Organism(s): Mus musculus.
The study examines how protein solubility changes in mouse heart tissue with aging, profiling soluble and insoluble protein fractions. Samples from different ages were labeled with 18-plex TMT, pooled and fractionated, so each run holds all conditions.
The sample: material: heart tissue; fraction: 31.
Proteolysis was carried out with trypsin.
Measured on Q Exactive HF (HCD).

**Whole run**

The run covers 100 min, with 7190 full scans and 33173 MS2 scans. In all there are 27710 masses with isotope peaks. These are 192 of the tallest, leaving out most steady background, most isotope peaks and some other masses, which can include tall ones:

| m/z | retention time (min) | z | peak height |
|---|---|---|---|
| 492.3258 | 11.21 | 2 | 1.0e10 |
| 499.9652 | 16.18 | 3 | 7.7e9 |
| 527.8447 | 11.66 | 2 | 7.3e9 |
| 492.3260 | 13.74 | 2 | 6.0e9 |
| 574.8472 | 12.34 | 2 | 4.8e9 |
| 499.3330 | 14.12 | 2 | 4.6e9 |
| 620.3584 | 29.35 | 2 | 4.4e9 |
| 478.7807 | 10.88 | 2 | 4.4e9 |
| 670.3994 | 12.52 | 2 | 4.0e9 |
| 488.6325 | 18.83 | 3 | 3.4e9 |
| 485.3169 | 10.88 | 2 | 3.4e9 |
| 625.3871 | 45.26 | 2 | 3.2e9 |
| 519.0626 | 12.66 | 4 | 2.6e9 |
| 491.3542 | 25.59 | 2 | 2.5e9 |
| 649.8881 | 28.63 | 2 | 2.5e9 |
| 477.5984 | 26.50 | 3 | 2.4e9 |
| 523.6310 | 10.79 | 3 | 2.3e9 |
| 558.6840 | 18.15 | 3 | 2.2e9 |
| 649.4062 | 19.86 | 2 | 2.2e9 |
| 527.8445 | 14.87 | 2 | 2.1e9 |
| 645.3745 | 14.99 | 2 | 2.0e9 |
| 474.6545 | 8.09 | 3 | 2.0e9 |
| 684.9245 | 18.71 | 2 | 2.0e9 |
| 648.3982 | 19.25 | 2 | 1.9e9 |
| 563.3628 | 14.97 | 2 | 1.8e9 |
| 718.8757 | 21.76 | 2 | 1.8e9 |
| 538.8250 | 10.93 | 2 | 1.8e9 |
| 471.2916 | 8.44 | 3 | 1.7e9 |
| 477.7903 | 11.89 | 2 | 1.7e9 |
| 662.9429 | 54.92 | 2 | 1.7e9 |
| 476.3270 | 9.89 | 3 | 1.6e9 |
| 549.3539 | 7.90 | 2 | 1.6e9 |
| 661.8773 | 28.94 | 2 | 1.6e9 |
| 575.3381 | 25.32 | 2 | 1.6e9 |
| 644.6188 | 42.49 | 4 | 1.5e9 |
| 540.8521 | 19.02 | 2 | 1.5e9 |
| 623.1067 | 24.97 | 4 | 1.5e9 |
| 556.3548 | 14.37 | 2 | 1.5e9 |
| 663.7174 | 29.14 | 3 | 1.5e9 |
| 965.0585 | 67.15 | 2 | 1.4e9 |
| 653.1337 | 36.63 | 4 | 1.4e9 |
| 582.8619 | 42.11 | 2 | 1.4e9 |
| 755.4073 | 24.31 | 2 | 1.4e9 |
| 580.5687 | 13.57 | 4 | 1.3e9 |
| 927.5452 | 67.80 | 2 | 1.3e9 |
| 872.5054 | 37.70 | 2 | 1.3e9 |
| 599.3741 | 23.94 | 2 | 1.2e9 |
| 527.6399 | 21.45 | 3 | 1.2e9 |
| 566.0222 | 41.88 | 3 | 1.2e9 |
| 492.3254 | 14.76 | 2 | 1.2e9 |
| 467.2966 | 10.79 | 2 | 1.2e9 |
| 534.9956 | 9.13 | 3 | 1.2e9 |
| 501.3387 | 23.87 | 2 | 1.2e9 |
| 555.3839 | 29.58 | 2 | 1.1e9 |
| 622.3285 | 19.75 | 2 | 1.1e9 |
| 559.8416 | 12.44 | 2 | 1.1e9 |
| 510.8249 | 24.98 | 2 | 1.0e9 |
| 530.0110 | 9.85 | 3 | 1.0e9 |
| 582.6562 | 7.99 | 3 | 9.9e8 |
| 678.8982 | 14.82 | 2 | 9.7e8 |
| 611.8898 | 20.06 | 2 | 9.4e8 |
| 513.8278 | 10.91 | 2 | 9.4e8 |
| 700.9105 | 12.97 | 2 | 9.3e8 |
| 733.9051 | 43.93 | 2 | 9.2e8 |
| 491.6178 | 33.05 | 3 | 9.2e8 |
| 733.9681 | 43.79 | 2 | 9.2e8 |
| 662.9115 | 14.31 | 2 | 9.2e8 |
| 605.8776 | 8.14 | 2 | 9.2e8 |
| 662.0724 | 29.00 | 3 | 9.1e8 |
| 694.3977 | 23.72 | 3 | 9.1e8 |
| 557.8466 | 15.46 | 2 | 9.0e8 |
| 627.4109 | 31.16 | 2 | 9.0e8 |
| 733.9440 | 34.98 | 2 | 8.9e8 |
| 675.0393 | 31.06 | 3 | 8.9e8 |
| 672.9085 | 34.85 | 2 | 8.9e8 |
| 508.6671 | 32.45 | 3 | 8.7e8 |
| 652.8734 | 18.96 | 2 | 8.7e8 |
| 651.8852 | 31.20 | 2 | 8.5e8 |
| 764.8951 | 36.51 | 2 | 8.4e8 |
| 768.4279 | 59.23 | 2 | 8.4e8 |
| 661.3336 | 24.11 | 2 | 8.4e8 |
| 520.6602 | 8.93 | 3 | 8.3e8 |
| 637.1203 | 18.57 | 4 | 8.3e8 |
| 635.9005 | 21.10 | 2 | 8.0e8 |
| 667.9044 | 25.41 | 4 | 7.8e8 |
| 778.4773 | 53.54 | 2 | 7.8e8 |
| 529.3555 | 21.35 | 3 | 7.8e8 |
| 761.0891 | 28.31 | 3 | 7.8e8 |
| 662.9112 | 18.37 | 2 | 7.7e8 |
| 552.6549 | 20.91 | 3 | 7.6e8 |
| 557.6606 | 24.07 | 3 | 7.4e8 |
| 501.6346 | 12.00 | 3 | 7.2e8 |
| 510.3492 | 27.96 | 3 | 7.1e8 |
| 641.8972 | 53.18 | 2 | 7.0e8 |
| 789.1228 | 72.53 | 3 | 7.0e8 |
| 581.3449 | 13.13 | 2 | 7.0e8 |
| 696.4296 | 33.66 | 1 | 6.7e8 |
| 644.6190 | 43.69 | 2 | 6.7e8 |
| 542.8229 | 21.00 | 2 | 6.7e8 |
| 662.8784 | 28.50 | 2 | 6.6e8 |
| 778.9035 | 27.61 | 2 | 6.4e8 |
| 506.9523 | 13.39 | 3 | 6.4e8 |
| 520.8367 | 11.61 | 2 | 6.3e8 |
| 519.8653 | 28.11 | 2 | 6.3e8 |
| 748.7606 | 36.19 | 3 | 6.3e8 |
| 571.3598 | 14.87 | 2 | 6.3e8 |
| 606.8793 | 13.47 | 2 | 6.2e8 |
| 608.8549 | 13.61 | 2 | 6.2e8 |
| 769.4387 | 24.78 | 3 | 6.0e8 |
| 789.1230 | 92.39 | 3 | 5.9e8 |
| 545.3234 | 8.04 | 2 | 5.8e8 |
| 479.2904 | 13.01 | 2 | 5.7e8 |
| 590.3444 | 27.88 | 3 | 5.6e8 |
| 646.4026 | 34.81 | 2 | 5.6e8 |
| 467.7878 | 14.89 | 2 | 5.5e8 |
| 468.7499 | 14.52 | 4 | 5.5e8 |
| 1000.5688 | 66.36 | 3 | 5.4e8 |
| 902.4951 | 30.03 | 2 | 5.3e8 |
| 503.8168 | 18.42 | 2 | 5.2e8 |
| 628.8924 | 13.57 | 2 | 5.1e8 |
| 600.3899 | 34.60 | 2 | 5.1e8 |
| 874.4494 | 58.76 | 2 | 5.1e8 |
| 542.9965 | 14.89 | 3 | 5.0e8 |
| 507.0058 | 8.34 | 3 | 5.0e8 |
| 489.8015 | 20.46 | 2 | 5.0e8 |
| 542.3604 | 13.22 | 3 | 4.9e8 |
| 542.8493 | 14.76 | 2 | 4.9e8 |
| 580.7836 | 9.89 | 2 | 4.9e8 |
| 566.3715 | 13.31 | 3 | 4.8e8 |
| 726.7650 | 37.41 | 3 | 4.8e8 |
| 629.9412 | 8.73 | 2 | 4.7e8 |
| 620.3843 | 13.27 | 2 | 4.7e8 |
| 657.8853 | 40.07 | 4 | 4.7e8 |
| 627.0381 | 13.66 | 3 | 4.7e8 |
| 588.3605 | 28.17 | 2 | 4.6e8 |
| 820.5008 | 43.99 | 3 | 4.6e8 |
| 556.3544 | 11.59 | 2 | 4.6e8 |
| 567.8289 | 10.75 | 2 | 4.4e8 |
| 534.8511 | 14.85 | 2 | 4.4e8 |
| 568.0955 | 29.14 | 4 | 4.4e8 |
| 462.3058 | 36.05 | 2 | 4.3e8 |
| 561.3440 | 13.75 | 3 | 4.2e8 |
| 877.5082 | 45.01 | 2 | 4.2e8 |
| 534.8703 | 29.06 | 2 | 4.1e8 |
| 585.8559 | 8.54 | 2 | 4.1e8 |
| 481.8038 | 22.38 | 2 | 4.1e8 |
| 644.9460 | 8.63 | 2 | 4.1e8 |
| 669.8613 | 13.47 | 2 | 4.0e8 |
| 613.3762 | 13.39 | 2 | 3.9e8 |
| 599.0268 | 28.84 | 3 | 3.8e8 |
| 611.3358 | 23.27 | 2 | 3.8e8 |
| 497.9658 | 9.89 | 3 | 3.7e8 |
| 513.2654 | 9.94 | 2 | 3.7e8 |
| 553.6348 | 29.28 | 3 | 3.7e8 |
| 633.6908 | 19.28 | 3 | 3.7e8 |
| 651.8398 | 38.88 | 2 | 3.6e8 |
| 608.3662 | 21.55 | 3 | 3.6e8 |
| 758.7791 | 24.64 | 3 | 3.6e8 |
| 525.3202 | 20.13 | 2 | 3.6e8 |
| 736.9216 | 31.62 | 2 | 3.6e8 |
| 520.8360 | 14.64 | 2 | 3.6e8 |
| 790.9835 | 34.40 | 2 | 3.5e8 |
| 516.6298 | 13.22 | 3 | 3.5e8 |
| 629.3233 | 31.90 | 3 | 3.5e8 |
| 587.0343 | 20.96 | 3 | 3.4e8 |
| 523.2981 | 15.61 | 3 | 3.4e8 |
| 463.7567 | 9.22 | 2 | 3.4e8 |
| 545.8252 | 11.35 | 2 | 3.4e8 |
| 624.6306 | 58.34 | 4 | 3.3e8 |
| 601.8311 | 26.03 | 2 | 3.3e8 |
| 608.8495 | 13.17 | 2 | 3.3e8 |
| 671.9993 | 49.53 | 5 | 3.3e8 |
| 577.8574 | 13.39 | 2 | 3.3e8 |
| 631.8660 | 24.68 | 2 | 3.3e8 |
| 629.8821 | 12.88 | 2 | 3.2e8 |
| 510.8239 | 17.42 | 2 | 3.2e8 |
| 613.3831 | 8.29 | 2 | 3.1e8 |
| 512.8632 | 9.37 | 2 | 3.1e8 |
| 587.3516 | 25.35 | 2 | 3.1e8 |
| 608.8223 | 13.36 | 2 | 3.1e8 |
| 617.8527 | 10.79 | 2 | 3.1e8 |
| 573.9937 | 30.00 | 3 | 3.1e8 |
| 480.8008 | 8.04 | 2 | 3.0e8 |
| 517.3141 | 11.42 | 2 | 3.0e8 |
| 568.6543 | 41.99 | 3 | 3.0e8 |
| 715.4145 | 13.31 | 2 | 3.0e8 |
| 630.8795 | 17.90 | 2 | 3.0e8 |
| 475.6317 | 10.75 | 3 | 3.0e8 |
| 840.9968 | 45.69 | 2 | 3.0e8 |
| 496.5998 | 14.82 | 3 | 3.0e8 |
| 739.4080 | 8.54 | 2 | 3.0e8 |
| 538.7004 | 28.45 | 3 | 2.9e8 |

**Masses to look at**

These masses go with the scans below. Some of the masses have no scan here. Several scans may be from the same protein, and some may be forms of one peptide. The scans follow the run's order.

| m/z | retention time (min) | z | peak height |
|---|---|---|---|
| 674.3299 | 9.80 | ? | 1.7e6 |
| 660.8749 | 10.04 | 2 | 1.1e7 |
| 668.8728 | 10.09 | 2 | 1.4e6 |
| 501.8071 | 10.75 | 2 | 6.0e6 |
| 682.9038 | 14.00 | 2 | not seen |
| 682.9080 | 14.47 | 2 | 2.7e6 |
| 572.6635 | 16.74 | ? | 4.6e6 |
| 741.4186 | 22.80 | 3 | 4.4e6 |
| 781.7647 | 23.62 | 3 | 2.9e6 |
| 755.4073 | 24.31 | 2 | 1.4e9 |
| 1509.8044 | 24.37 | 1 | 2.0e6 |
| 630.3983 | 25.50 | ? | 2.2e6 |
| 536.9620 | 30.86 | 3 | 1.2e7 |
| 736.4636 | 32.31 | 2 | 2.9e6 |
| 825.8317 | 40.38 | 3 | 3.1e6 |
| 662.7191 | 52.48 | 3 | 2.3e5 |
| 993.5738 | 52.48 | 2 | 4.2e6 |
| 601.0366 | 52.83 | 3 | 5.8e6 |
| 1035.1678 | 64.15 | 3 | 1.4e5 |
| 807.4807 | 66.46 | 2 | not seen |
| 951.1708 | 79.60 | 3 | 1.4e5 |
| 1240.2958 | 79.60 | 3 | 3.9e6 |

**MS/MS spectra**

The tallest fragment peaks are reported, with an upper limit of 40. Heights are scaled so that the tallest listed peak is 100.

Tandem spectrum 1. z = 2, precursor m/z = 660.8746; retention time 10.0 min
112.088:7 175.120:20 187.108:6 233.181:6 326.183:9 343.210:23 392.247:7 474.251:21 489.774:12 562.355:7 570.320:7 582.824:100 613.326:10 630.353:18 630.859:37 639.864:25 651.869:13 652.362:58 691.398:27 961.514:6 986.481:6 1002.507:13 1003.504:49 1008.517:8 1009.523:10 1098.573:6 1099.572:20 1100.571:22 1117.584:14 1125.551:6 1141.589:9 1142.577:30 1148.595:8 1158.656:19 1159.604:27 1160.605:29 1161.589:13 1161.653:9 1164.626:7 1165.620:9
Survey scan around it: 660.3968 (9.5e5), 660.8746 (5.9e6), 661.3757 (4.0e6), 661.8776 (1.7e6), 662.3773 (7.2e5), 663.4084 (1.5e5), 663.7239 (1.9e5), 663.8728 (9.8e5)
Proposed peptides:
#1 (tmtpro)-SGLEMRPAR	99%
Fragment matches: 175.120 -> y1 | 343.210 -> y3 | 630.353 -> y5 | 392.247 -> b1 | 562.355 -> b3 | 691.398 -> b4 | 489.774 -> b6^2 | 326.183 -> y3-NH3 | 613.326 -> y5-NH3 | 961.514 -> b6-NH3 | 651.869 -> precursor-H2O^2 | 652.362 -> precursor-NH3^2 | 112.088 -> Imm-R-NH3

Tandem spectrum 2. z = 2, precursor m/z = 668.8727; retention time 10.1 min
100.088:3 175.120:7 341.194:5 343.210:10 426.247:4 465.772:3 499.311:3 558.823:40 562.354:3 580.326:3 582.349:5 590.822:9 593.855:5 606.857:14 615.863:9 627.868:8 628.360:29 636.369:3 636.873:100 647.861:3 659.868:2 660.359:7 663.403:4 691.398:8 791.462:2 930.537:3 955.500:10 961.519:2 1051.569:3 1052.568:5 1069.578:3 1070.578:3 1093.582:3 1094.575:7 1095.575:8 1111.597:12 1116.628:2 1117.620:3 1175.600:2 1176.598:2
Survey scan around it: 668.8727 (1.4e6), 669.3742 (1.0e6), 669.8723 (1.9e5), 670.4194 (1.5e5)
Relative to scan 1, this peptide measures about 16.00 Da heavier. Shared peaks include scan 1's b3, b4, y1 and y3.
Proposed peptides:
#1 (tmtpro)-SGLEM(ox)RPAR	90%
Fragment matches: 175.120 -> y1 | 343.210 -> y3 | 499.311 -> y4 | 562.354 -> b3 | 691.398 -> b4 | 582.349 -> y5-CH4SO | 930.537 -> b6-CH4SO | 663.403 -> a4 | 636.873 -> precursor-CH4SO^2 | 659.868 -> precursor-H2O^2 | 660.359 -> precursor-NH3^2

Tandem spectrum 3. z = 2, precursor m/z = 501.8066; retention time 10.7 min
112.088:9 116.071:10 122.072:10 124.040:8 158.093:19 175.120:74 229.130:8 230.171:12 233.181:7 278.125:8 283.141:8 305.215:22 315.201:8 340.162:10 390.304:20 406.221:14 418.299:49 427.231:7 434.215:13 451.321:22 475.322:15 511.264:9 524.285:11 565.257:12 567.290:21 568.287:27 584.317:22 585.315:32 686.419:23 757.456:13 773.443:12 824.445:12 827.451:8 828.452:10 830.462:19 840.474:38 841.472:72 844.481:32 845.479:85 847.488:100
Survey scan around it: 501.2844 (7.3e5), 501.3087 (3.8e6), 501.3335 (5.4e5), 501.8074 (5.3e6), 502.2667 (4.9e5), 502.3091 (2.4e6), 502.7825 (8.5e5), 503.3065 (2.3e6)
Proposed peptides:
#1 (tmtpro)-LGPGGAAR	98%
Fragment matches: 175.120 -> y1 | 585.315 -> y7 | 418.299 -> b1 | 475.322 -> b2 | 686.419 -> b5 | 757.456 -> b6 | 158.093 -> y1-NH3 | 229.130 -> y2-NH3 | 511.264 -> y6-NH3 | 568.287 -> y7-NH3 | 390.304 -> a1 | 283.141 -> internal-PGGA | 112.088 -> Imm-R-NH3 | 305.215 -> tag ion

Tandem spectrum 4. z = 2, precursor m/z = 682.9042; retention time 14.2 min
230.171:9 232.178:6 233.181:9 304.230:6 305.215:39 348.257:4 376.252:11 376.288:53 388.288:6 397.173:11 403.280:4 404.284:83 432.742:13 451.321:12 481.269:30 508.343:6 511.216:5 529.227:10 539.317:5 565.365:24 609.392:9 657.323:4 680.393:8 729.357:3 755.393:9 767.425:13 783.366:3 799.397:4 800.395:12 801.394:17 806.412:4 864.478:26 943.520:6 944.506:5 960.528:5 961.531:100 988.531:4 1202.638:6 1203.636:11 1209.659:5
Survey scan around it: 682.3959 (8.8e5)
Proposed peptides:
#1 (tmtpro)-VPPSDNK(tmtpro)	90%
Fragment matches: 451.321 -> y1 | 565.365 -> y2 | 680.393 -> y3 | 767.425 -> y4 | 864.478 -> y5 | 432.742 -> y5^2 | 961.531 -> y6 | 481.269 -> y6^2 | 404.284 -> b1 | 943.520 -> y6-H2O | 944.506 -> y6-NH3 | 376.288 -> a1 | 397.173 -> internal-PPSD | 511.216 -> internal-PPSDN | 305.215 -> tag ion

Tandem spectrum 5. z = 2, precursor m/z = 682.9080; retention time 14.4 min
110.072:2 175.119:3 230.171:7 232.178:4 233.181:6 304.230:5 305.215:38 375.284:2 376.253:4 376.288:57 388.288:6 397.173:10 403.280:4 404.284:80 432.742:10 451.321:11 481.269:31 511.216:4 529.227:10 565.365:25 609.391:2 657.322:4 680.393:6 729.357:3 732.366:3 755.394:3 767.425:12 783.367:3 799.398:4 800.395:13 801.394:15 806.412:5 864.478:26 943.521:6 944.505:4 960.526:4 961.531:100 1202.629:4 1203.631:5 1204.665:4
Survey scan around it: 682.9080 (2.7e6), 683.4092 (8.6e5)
The same precursor as scan 4 and at about the same time. Recurring here: scan 4's y1, y2, y3, y4, y5, y5^2, y6 and y6^2.
Proposed peptides:
#1 (tmtpro)-VPPSDNK(tmtpro)	99%
Fragment matches: 451.321 -> y1 | 565.365 -> y2 | 680.393 -> y3 | 767.425 -> y4 | 864.478 -> y5 | 432.742 -> y5^2 | 961.531 -> y6 | 481.269 -> y6^2 | 404.284 -> b1 | 943.521 -> y6-H2O | 944.505 -> y6-NH3 | 376.288 -> a1 | 397.173 -> internal-PPSD | 511.216 -> internal-PPSDN | 305.215 -> tag ion

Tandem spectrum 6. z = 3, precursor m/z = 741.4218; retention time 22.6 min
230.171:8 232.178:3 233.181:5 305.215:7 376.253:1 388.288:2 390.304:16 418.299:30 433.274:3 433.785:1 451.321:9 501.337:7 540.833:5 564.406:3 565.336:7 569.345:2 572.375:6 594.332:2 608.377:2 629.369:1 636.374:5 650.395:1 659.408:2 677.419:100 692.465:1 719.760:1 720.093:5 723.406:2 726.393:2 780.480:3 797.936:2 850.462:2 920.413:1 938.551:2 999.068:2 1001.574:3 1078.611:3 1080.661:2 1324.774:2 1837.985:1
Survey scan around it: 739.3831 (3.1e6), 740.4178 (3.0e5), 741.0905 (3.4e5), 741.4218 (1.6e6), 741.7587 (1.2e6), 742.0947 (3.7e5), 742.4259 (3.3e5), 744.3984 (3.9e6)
Proposed peptides:
#1 (tmtpro)-K(tmtpro)EVDGM(ox)GTSEIK(tmtpro)	90%
Fragment matches: 451.321 -> y1 | 564.406 -> y2 | 780.480 -> y4 | 938.551 -> y6 | 433.785 -> b2^2 | 1080.661 -> b4 | 540.833 -> b4^2 | 569.345 -> b5^2 | 1078.611 -> y8-CH4SO | 720.093 -> precursor-CH4SO^3 | 305.215 -> tag ion

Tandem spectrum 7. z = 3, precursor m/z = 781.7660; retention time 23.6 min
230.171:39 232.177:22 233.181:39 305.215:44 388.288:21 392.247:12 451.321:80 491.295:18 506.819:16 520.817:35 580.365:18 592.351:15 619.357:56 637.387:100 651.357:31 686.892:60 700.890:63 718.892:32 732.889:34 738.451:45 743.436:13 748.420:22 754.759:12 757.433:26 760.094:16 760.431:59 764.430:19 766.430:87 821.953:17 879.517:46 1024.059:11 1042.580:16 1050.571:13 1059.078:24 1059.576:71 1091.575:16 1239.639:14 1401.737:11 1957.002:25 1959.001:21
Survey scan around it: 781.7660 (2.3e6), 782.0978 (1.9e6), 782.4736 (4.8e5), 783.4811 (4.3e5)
Proposed peptides:
#1 (tmtpro)-SK(tmtpro)SEM(ox)NYIEGEK(tmtpro)	99%
Fragment matches: 451.321 -> y1 | 580.365 -> y2 | 637.387 -> y3 | 766.430 -> y4 | 879.517 -> y5 | 1042.580 -> y6 | 392.247 -> b1 | 520.817 -> b4^2 | 651.357 -> b6^2 | 732.889 -> b7^2 | 748.420 -> y4-H2O | 760.431 -> precursor-CH4SO^3 | 305.215 -> tag ion

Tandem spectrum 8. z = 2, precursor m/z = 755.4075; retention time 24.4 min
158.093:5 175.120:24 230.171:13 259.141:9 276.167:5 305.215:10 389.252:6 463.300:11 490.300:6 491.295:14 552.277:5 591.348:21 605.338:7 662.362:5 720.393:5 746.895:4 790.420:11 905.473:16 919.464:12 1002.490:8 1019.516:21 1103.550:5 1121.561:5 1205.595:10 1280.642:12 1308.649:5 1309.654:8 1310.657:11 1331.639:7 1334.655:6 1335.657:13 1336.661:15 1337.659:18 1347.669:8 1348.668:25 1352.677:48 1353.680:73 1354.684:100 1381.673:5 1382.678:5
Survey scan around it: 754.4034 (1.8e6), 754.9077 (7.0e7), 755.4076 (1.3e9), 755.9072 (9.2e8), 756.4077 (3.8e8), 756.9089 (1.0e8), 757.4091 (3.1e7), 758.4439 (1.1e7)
Proposed peptides:
#1 (tmtpro)-WNGQETTLTR	99%
Fragment matches: 175.120 -> y1 | 276.167 -> y2 | 389.252 -> y3 | 490.300 -> y4 | 591.348 -> y5 | 720.393 -> y6 | 905.473 -> y8 | 1019.516 -> y9 | 491.295 -> b1 | 605.338 -> b2 | 662.362 -> b3 | 790.420 -> b4 | 919.464 -> b5 | 1121.561 -> b7 | 158.093 -> y1-NH3 | 259.141 -> y2-NH3 | 1103.550 -> b7-H2O | 463.300 -> a1 | 746.895 -> precursor-NH3^2 | 305.215 -> tag ion

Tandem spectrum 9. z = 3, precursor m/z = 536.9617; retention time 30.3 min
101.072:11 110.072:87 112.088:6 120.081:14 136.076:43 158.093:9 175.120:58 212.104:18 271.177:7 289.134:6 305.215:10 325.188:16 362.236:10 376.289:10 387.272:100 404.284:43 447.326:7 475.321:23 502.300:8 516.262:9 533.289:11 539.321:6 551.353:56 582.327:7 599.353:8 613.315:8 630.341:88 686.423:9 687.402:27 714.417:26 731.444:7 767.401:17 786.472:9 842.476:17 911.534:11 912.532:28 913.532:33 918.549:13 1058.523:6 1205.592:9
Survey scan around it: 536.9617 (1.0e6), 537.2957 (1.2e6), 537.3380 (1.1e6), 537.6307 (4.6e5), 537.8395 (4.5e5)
Proposed peptides:
#1 (tmtpro)-VFYQHPNLMR	99%
Fragment matches: 175.120 -> y1 | 533.289 -> y4 | 630.341 -> y5 | 767.401 -> y6 | 1058.523 -> y8 | 1205.592 -> y9 | 404.284 -> b1 | 551.353 -> b2 | 714.417 -> b3 | 842.476 -> b4 | 158.093 -> y1-NH3 | 289.134 -> y2-NH3 | 516.262 -> y4-NH3 | 613.315 -> y5-NH3 | 376.289 -> a1 | 686.423 -> a3 | 212.104 -> internal-PN | 325.188 -> internal-PNL | 101.072 -> Imm-Q | 110.072 -> Imm-H | 112.088 -> Imm-R-NH3 | 120.081 -> Imm-F | 136.076 -> Imm-Y | 305.215 -> tag ion

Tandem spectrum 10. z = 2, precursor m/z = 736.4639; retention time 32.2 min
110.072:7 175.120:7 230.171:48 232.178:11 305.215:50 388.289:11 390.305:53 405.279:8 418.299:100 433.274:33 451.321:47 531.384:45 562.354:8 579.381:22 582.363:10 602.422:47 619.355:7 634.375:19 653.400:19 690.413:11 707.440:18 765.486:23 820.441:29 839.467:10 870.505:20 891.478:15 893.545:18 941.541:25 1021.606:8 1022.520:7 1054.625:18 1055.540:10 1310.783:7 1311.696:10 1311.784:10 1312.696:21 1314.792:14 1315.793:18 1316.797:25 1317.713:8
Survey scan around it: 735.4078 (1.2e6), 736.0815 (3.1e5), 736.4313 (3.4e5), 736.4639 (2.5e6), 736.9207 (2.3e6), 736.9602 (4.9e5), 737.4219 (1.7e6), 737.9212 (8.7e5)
Proposed peptides:
#1 (tmtpro)-IIAYQQK(tmtpro)	99%
Fragment matches: 451.321 -> y1 | 579.381 -> y2 | 707.440 -> y3 | 870.505 -> y4 | 941.541 -> y5 | 1054.625 -> y6 | 418.299 -> b1 | 531.384 -> b2 | 602.422 -> b3 | 765.486 -> b4 | 893.545 -> b5 | 1021.606 -> b6 | 562.354 -> y2-NH3 | 690.413 -> y3-NH3 | 390.305 -> a1 | 305.215 -> tag ion
Likely co-fragmented peptide: (tmtpro)-LTDADAMK(tmtpro) (2+, m/z 736.92): 582.363 -> y2 | 634.375 -> b3 | 653.400 -> y3 | 820.441 -> b5 | 839.467 -> y5 | 891.478 -> b6 | 1022.520 -> b7 | 1055.540 -> y7

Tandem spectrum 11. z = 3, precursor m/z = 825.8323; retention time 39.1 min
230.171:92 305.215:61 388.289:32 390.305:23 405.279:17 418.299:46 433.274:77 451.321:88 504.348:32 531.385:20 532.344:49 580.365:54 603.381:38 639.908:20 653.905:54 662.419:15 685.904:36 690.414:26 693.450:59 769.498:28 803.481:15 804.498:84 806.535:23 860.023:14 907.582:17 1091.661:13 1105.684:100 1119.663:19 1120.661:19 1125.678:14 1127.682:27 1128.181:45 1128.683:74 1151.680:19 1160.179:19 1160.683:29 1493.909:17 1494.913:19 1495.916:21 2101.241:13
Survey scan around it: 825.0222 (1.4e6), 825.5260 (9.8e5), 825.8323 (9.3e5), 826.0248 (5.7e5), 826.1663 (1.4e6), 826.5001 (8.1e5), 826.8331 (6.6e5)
Proposed peptides:
#1 (tmtpro)-QVASM(ox)TK(tmtpro)PTTIIEK(tmtpro)	99%
Fragment matches: 451.321 -> y1 | 580.365 -> y2 | 693.450 -> y3 | 806.535 -> y4 | 907.582 -> y5 | 1105.684 -> y7 | 769.498 -> y8^2 | 433.274 -> b1 | 532.344 -> b2 | 603.381 -> b3 | 690.414 -> b4 | 685.904 -> b7^2 | 405.279 -> a1 | 504.348 -> a2 | 662.419 -> a4 | 804.498 -> precursor-CH4SO^3 | 305.215 -> tag ion

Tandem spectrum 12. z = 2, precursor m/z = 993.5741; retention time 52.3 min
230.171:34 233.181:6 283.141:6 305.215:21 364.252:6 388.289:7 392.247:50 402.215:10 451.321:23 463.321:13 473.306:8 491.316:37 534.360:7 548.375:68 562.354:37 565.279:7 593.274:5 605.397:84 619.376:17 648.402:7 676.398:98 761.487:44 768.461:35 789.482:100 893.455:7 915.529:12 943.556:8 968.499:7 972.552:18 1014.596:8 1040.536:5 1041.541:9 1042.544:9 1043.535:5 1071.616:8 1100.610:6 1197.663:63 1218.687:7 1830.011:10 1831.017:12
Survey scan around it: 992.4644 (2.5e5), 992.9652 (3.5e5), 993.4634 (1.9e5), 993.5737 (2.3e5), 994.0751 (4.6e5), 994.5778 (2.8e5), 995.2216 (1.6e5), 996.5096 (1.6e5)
Proposed peptides:
#1 (tmtpro)-SVAGGLPGAGFYGPK(tmtpro)	99%
Fragment matches: 451.321 -> y1 | 548.375 -> y2 | 605.397 -> y3 | 768.461 -> y4 | 915.529 -> y5 | 972.552 -> y6 | 1100.610 -> y8 | 1197.663 -> y9 | 392.247 -> b1 | 491.316 -> b2 | 562.354 -> b3 | 619.376 -> b4 | 676.398 -> b5 | 789.482 -> b6 | 943.556 -> b8 | 1014.596 -> b9 | 1071.616 -> b10 | 1218.687 -> b11 | 473.306 -> b2-H2O | 364.252 -> a1 | 463.321 -> a2 | 534.360 -> a3 | 648.402 -> a5 | 761.487 -> a6 | 283.141 -> internal-PGAG | 593.274 -> internal-PGAGFY | 305.215 -> tag ion

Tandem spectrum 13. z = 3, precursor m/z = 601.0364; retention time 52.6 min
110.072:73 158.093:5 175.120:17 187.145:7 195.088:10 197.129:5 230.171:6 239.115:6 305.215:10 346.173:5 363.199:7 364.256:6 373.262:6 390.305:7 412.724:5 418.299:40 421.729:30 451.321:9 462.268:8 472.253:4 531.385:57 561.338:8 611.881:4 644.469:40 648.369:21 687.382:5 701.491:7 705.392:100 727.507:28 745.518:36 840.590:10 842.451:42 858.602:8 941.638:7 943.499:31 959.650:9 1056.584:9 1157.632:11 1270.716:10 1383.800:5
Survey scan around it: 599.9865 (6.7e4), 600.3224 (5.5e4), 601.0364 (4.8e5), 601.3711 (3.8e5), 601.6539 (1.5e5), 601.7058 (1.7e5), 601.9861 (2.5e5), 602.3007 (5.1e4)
Proposed peptides:
#1 (tmtpro)-LILTLTHGSVVSTR	99%
Fragment matches: 175.120 -> y1 | 363.199 -> y3 | 462.268 -> y4 | 561.338 -> y5 | 648.369 -> y6 | 705.392 -> y7 | 842.451 -> y8 | 421.729 -> y8^2 | 943.499 -> y9 | 472.253 -> y9^2 | 1056.584 -> y10 | 1157.632 -> y11 | 1270.716 -> y12 | 1383.800 -> y13 | 418.299 -> b1 | 531.385 -> b2 | 644.469 -> b3 | 745.518 -> b4 | 858.602 -> b5 | 959.650 -> b6 | 158.093 -> y1-NH3 | 346.173 -> y3-NH3 | 687.382 -> y7-H2O | 412.724 -> y8-H2O^2 | 727.507 -> b4-H2O | 840.590 -> b5-H2O | 941.638 -> b6-H2O | 611.881 -> b9-H2O^2 | 390.305 -> a1 | 195.088 -> internal-HG | 239.115 -> internal-TH | 110.072 -> Imm-H | 305.215 -> tag ion

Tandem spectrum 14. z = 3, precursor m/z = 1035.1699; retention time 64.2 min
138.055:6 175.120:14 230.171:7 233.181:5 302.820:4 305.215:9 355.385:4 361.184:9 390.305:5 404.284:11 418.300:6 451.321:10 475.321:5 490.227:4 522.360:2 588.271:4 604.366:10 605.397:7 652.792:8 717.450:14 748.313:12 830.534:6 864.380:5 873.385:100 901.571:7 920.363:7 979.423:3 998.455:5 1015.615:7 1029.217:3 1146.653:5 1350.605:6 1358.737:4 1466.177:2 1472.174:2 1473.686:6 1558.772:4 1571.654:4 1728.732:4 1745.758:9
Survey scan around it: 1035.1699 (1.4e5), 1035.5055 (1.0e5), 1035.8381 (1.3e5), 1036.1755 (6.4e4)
Proposed peptides:
#1 (tmtpro)-VAELLANMPDPTQDEVRGDEEEGER	99%
Fragment matches: 175.120 -> y1 | 361.184 -> y3 | 490.227 -> y4 | 748.313 -> y6 | 920.363 -> y8 | 588.271 -> y10^2 | 652.792 -> y11^2 | 1745.758 -> y15 | 873.385 -> y15^2 | 979.423 -> y17^2 | 1350.605 -> y24^2 | 404.284 -> b1 | 475.321 -> b2 | 604.366 -> b3 | 717.450 -> b4 | 830.534 -> b5 | 901.571 -> b6 | 1015.615 -> b7 | 1146.653 -> b8 | 1358.737 -> b10 | 1728.732 -> y15-NH3 | 864.380 -> y15-H2O^2 | 305.215 -> tag ion

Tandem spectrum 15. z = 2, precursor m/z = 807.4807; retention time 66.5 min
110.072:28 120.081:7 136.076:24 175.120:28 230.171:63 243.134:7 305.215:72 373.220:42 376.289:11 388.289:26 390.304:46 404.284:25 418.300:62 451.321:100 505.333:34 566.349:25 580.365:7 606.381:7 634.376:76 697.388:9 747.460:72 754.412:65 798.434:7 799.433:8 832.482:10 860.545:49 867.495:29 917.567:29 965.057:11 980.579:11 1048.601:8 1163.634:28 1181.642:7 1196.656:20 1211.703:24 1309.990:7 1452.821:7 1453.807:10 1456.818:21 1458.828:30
Proposed peptides:
#1 (tmtpro)-ISELLGMDK(tmtpro)	99%
Fragment matches: 451.321 -> y1 | 566.349 -> y2 | 697.388 -> y3 | 754.412 -> y4 | 867.495 -> y5 | 980.579 -> y6 | 1196.656 -> y8 | 418.300 -> b1 | 505.333 -> b2 | 634.376 -> b3 | 747.460 -> b4 | 860.545 -> b5 | 917.567 -> b6 | 1048.601 -> b7 | 1163.634 -> b8 | 390.304 -> a1 | 606.381 -> a3 | 243.134 -> internal-EL | 305.215 -> tag ion

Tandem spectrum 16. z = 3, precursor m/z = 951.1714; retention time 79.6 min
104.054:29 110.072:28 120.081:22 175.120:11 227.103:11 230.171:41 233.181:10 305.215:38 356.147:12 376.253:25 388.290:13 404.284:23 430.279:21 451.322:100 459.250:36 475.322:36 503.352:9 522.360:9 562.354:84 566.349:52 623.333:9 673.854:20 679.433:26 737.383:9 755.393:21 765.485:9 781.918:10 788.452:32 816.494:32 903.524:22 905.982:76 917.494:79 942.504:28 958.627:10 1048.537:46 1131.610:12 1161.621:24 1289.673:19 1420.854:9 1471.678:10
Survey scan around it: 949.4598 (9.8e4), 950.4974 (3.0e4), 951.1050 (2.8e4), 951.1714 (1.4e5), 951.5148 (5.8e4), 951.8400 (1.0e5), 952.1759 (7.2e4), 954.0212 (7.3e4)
Proposed peptides:
#1 (tmtpro)-AVSPEEMLQGFLNNNSHLDK(tmtpro)	99%
Fragment matches: 451.322 -> y1 | 566.349 -> y2 | 679.433 -> y3 | 816.494 -> y4 | 903.524 -> y5 | 1131.610 -> y7 | 623.333 -> y8^2 | 781.918 -> y11^2 | 376.253 -> b1 | 475.322 -> b2 | 562.354 -> b3 | 788.452 -> b5 | 917.494 -> b6 | 1048.537 -> b7 | 1161.621 -> b8 | 1289.673 -> b9 | 227.103 -> internal-PE | 356.147 -> internal-PEE | 104.054 -> Imm-M | 110.072 -> Imm-H | 120.081 -> Imm-F | 305.215 -> tag ion

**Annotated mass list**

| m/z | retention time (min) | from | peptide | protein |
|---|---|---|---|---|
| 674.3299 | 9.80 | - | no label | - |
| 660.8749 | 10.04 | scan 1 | (tmtpro)-SGLEMRPAR | Sorbs1 |
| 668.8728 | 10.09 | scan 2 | (tmtpro)-SGLEM(ox)RPAR | Sorbs1 |
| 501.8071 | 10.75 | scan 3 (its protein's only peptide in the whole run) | (tmtpro)-LGPGGAAR | P3h3 (rests on one peptide) |
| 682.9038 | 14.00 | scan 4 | (tmtpro)-VPPSDNK(tmtpro) | Sorbs1 |
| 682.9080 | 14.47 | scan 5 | (tmtpro)-VPPSDNK(tmtpro) | Sorbs1 |
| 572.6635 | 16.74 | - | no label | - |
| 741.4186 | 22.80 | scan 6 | (tmtpro)-K(tmtpro)EVDGM(ox)GTSEIK(tmtpro) | Ryr2 |
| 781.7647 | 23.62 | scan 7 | (tmtpro)-SK(tmtpro)SEM(ox)NYIEGEK(tmtpro) | Sorbs1 |
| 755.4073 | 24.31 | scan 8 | (tmtpro)-WNGQETTLTR | Fabp3 |
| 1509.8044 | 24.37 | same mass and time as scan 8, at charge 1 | (tmtpro)-WNGQETTLTR | Fabp3 |
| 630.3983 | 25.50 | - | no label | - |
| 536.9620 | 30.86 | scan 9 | (tmtpro)-VFYQHPNLMR | Ryr2 (or a close relative) |
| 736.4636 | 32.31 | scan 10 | (tmtpro)-IIAYQQK(tmtpro) | Ryr2 |
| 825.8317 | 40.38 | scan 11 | (tmtpro)-QVASM(ox)TK(tmtpro)PTTIIEK(tmtpro) | Fabp3 |
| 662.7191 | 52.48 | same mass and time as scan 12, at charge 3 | (tmtpro)-SVAGGLPGAGFYGPK(tmtpro) | Ryr2 |
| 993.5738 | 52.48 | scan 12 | (tmtpro)-SVAGGLPGAGFYGPK(tmtpro) | Ryr2 |
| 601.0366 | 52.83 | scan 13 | (tmtpro)-LILTLTHGSVVSTR | Fabp3 |
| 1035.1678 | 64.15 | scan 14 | (tmtpro)-VAELLANMPDPTQDEVRGDEEEGER | Ryr2 |
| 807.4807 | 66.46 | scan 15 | (tmtpro)-ISELLGMDK(tmtpro) | Ryr2 |
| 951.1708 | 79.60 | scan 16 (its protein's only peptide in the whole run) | (tmtpro)-AVSPEEMLQGFLNNNSHLDK(tmtpro) | Serhl (rests on one peptide) |
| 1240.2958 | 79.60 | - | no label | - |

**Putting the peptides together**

- Scans 1, 2, 4, 5 and 7: 3 peptides of Sorbin and SH3 domain containing 1 (Sorbs1, A0A668KL65). These scans cover residues 239-250, 467-475 and 913-919 of its 1005 residues.
- Scans 6, 9, 10, 12, 14 and 15: 6 peptides of Ryanodine receptor 2 (Ryr2, E9Q401). These scans cover residues 344-355, 1317-1331, 2153-2162, 4326-4350, 4482-4488 and 4665-4673 of its 4966 residues. 1 of the peptides could also come from a close relative.
- Scans 8, 11 and 13: 3 peptides of Fatty acid-binding protein, heart (Fabp3, P11404). These scans cover residues 32-45, 98-107 and 114-127 of its 133 residues.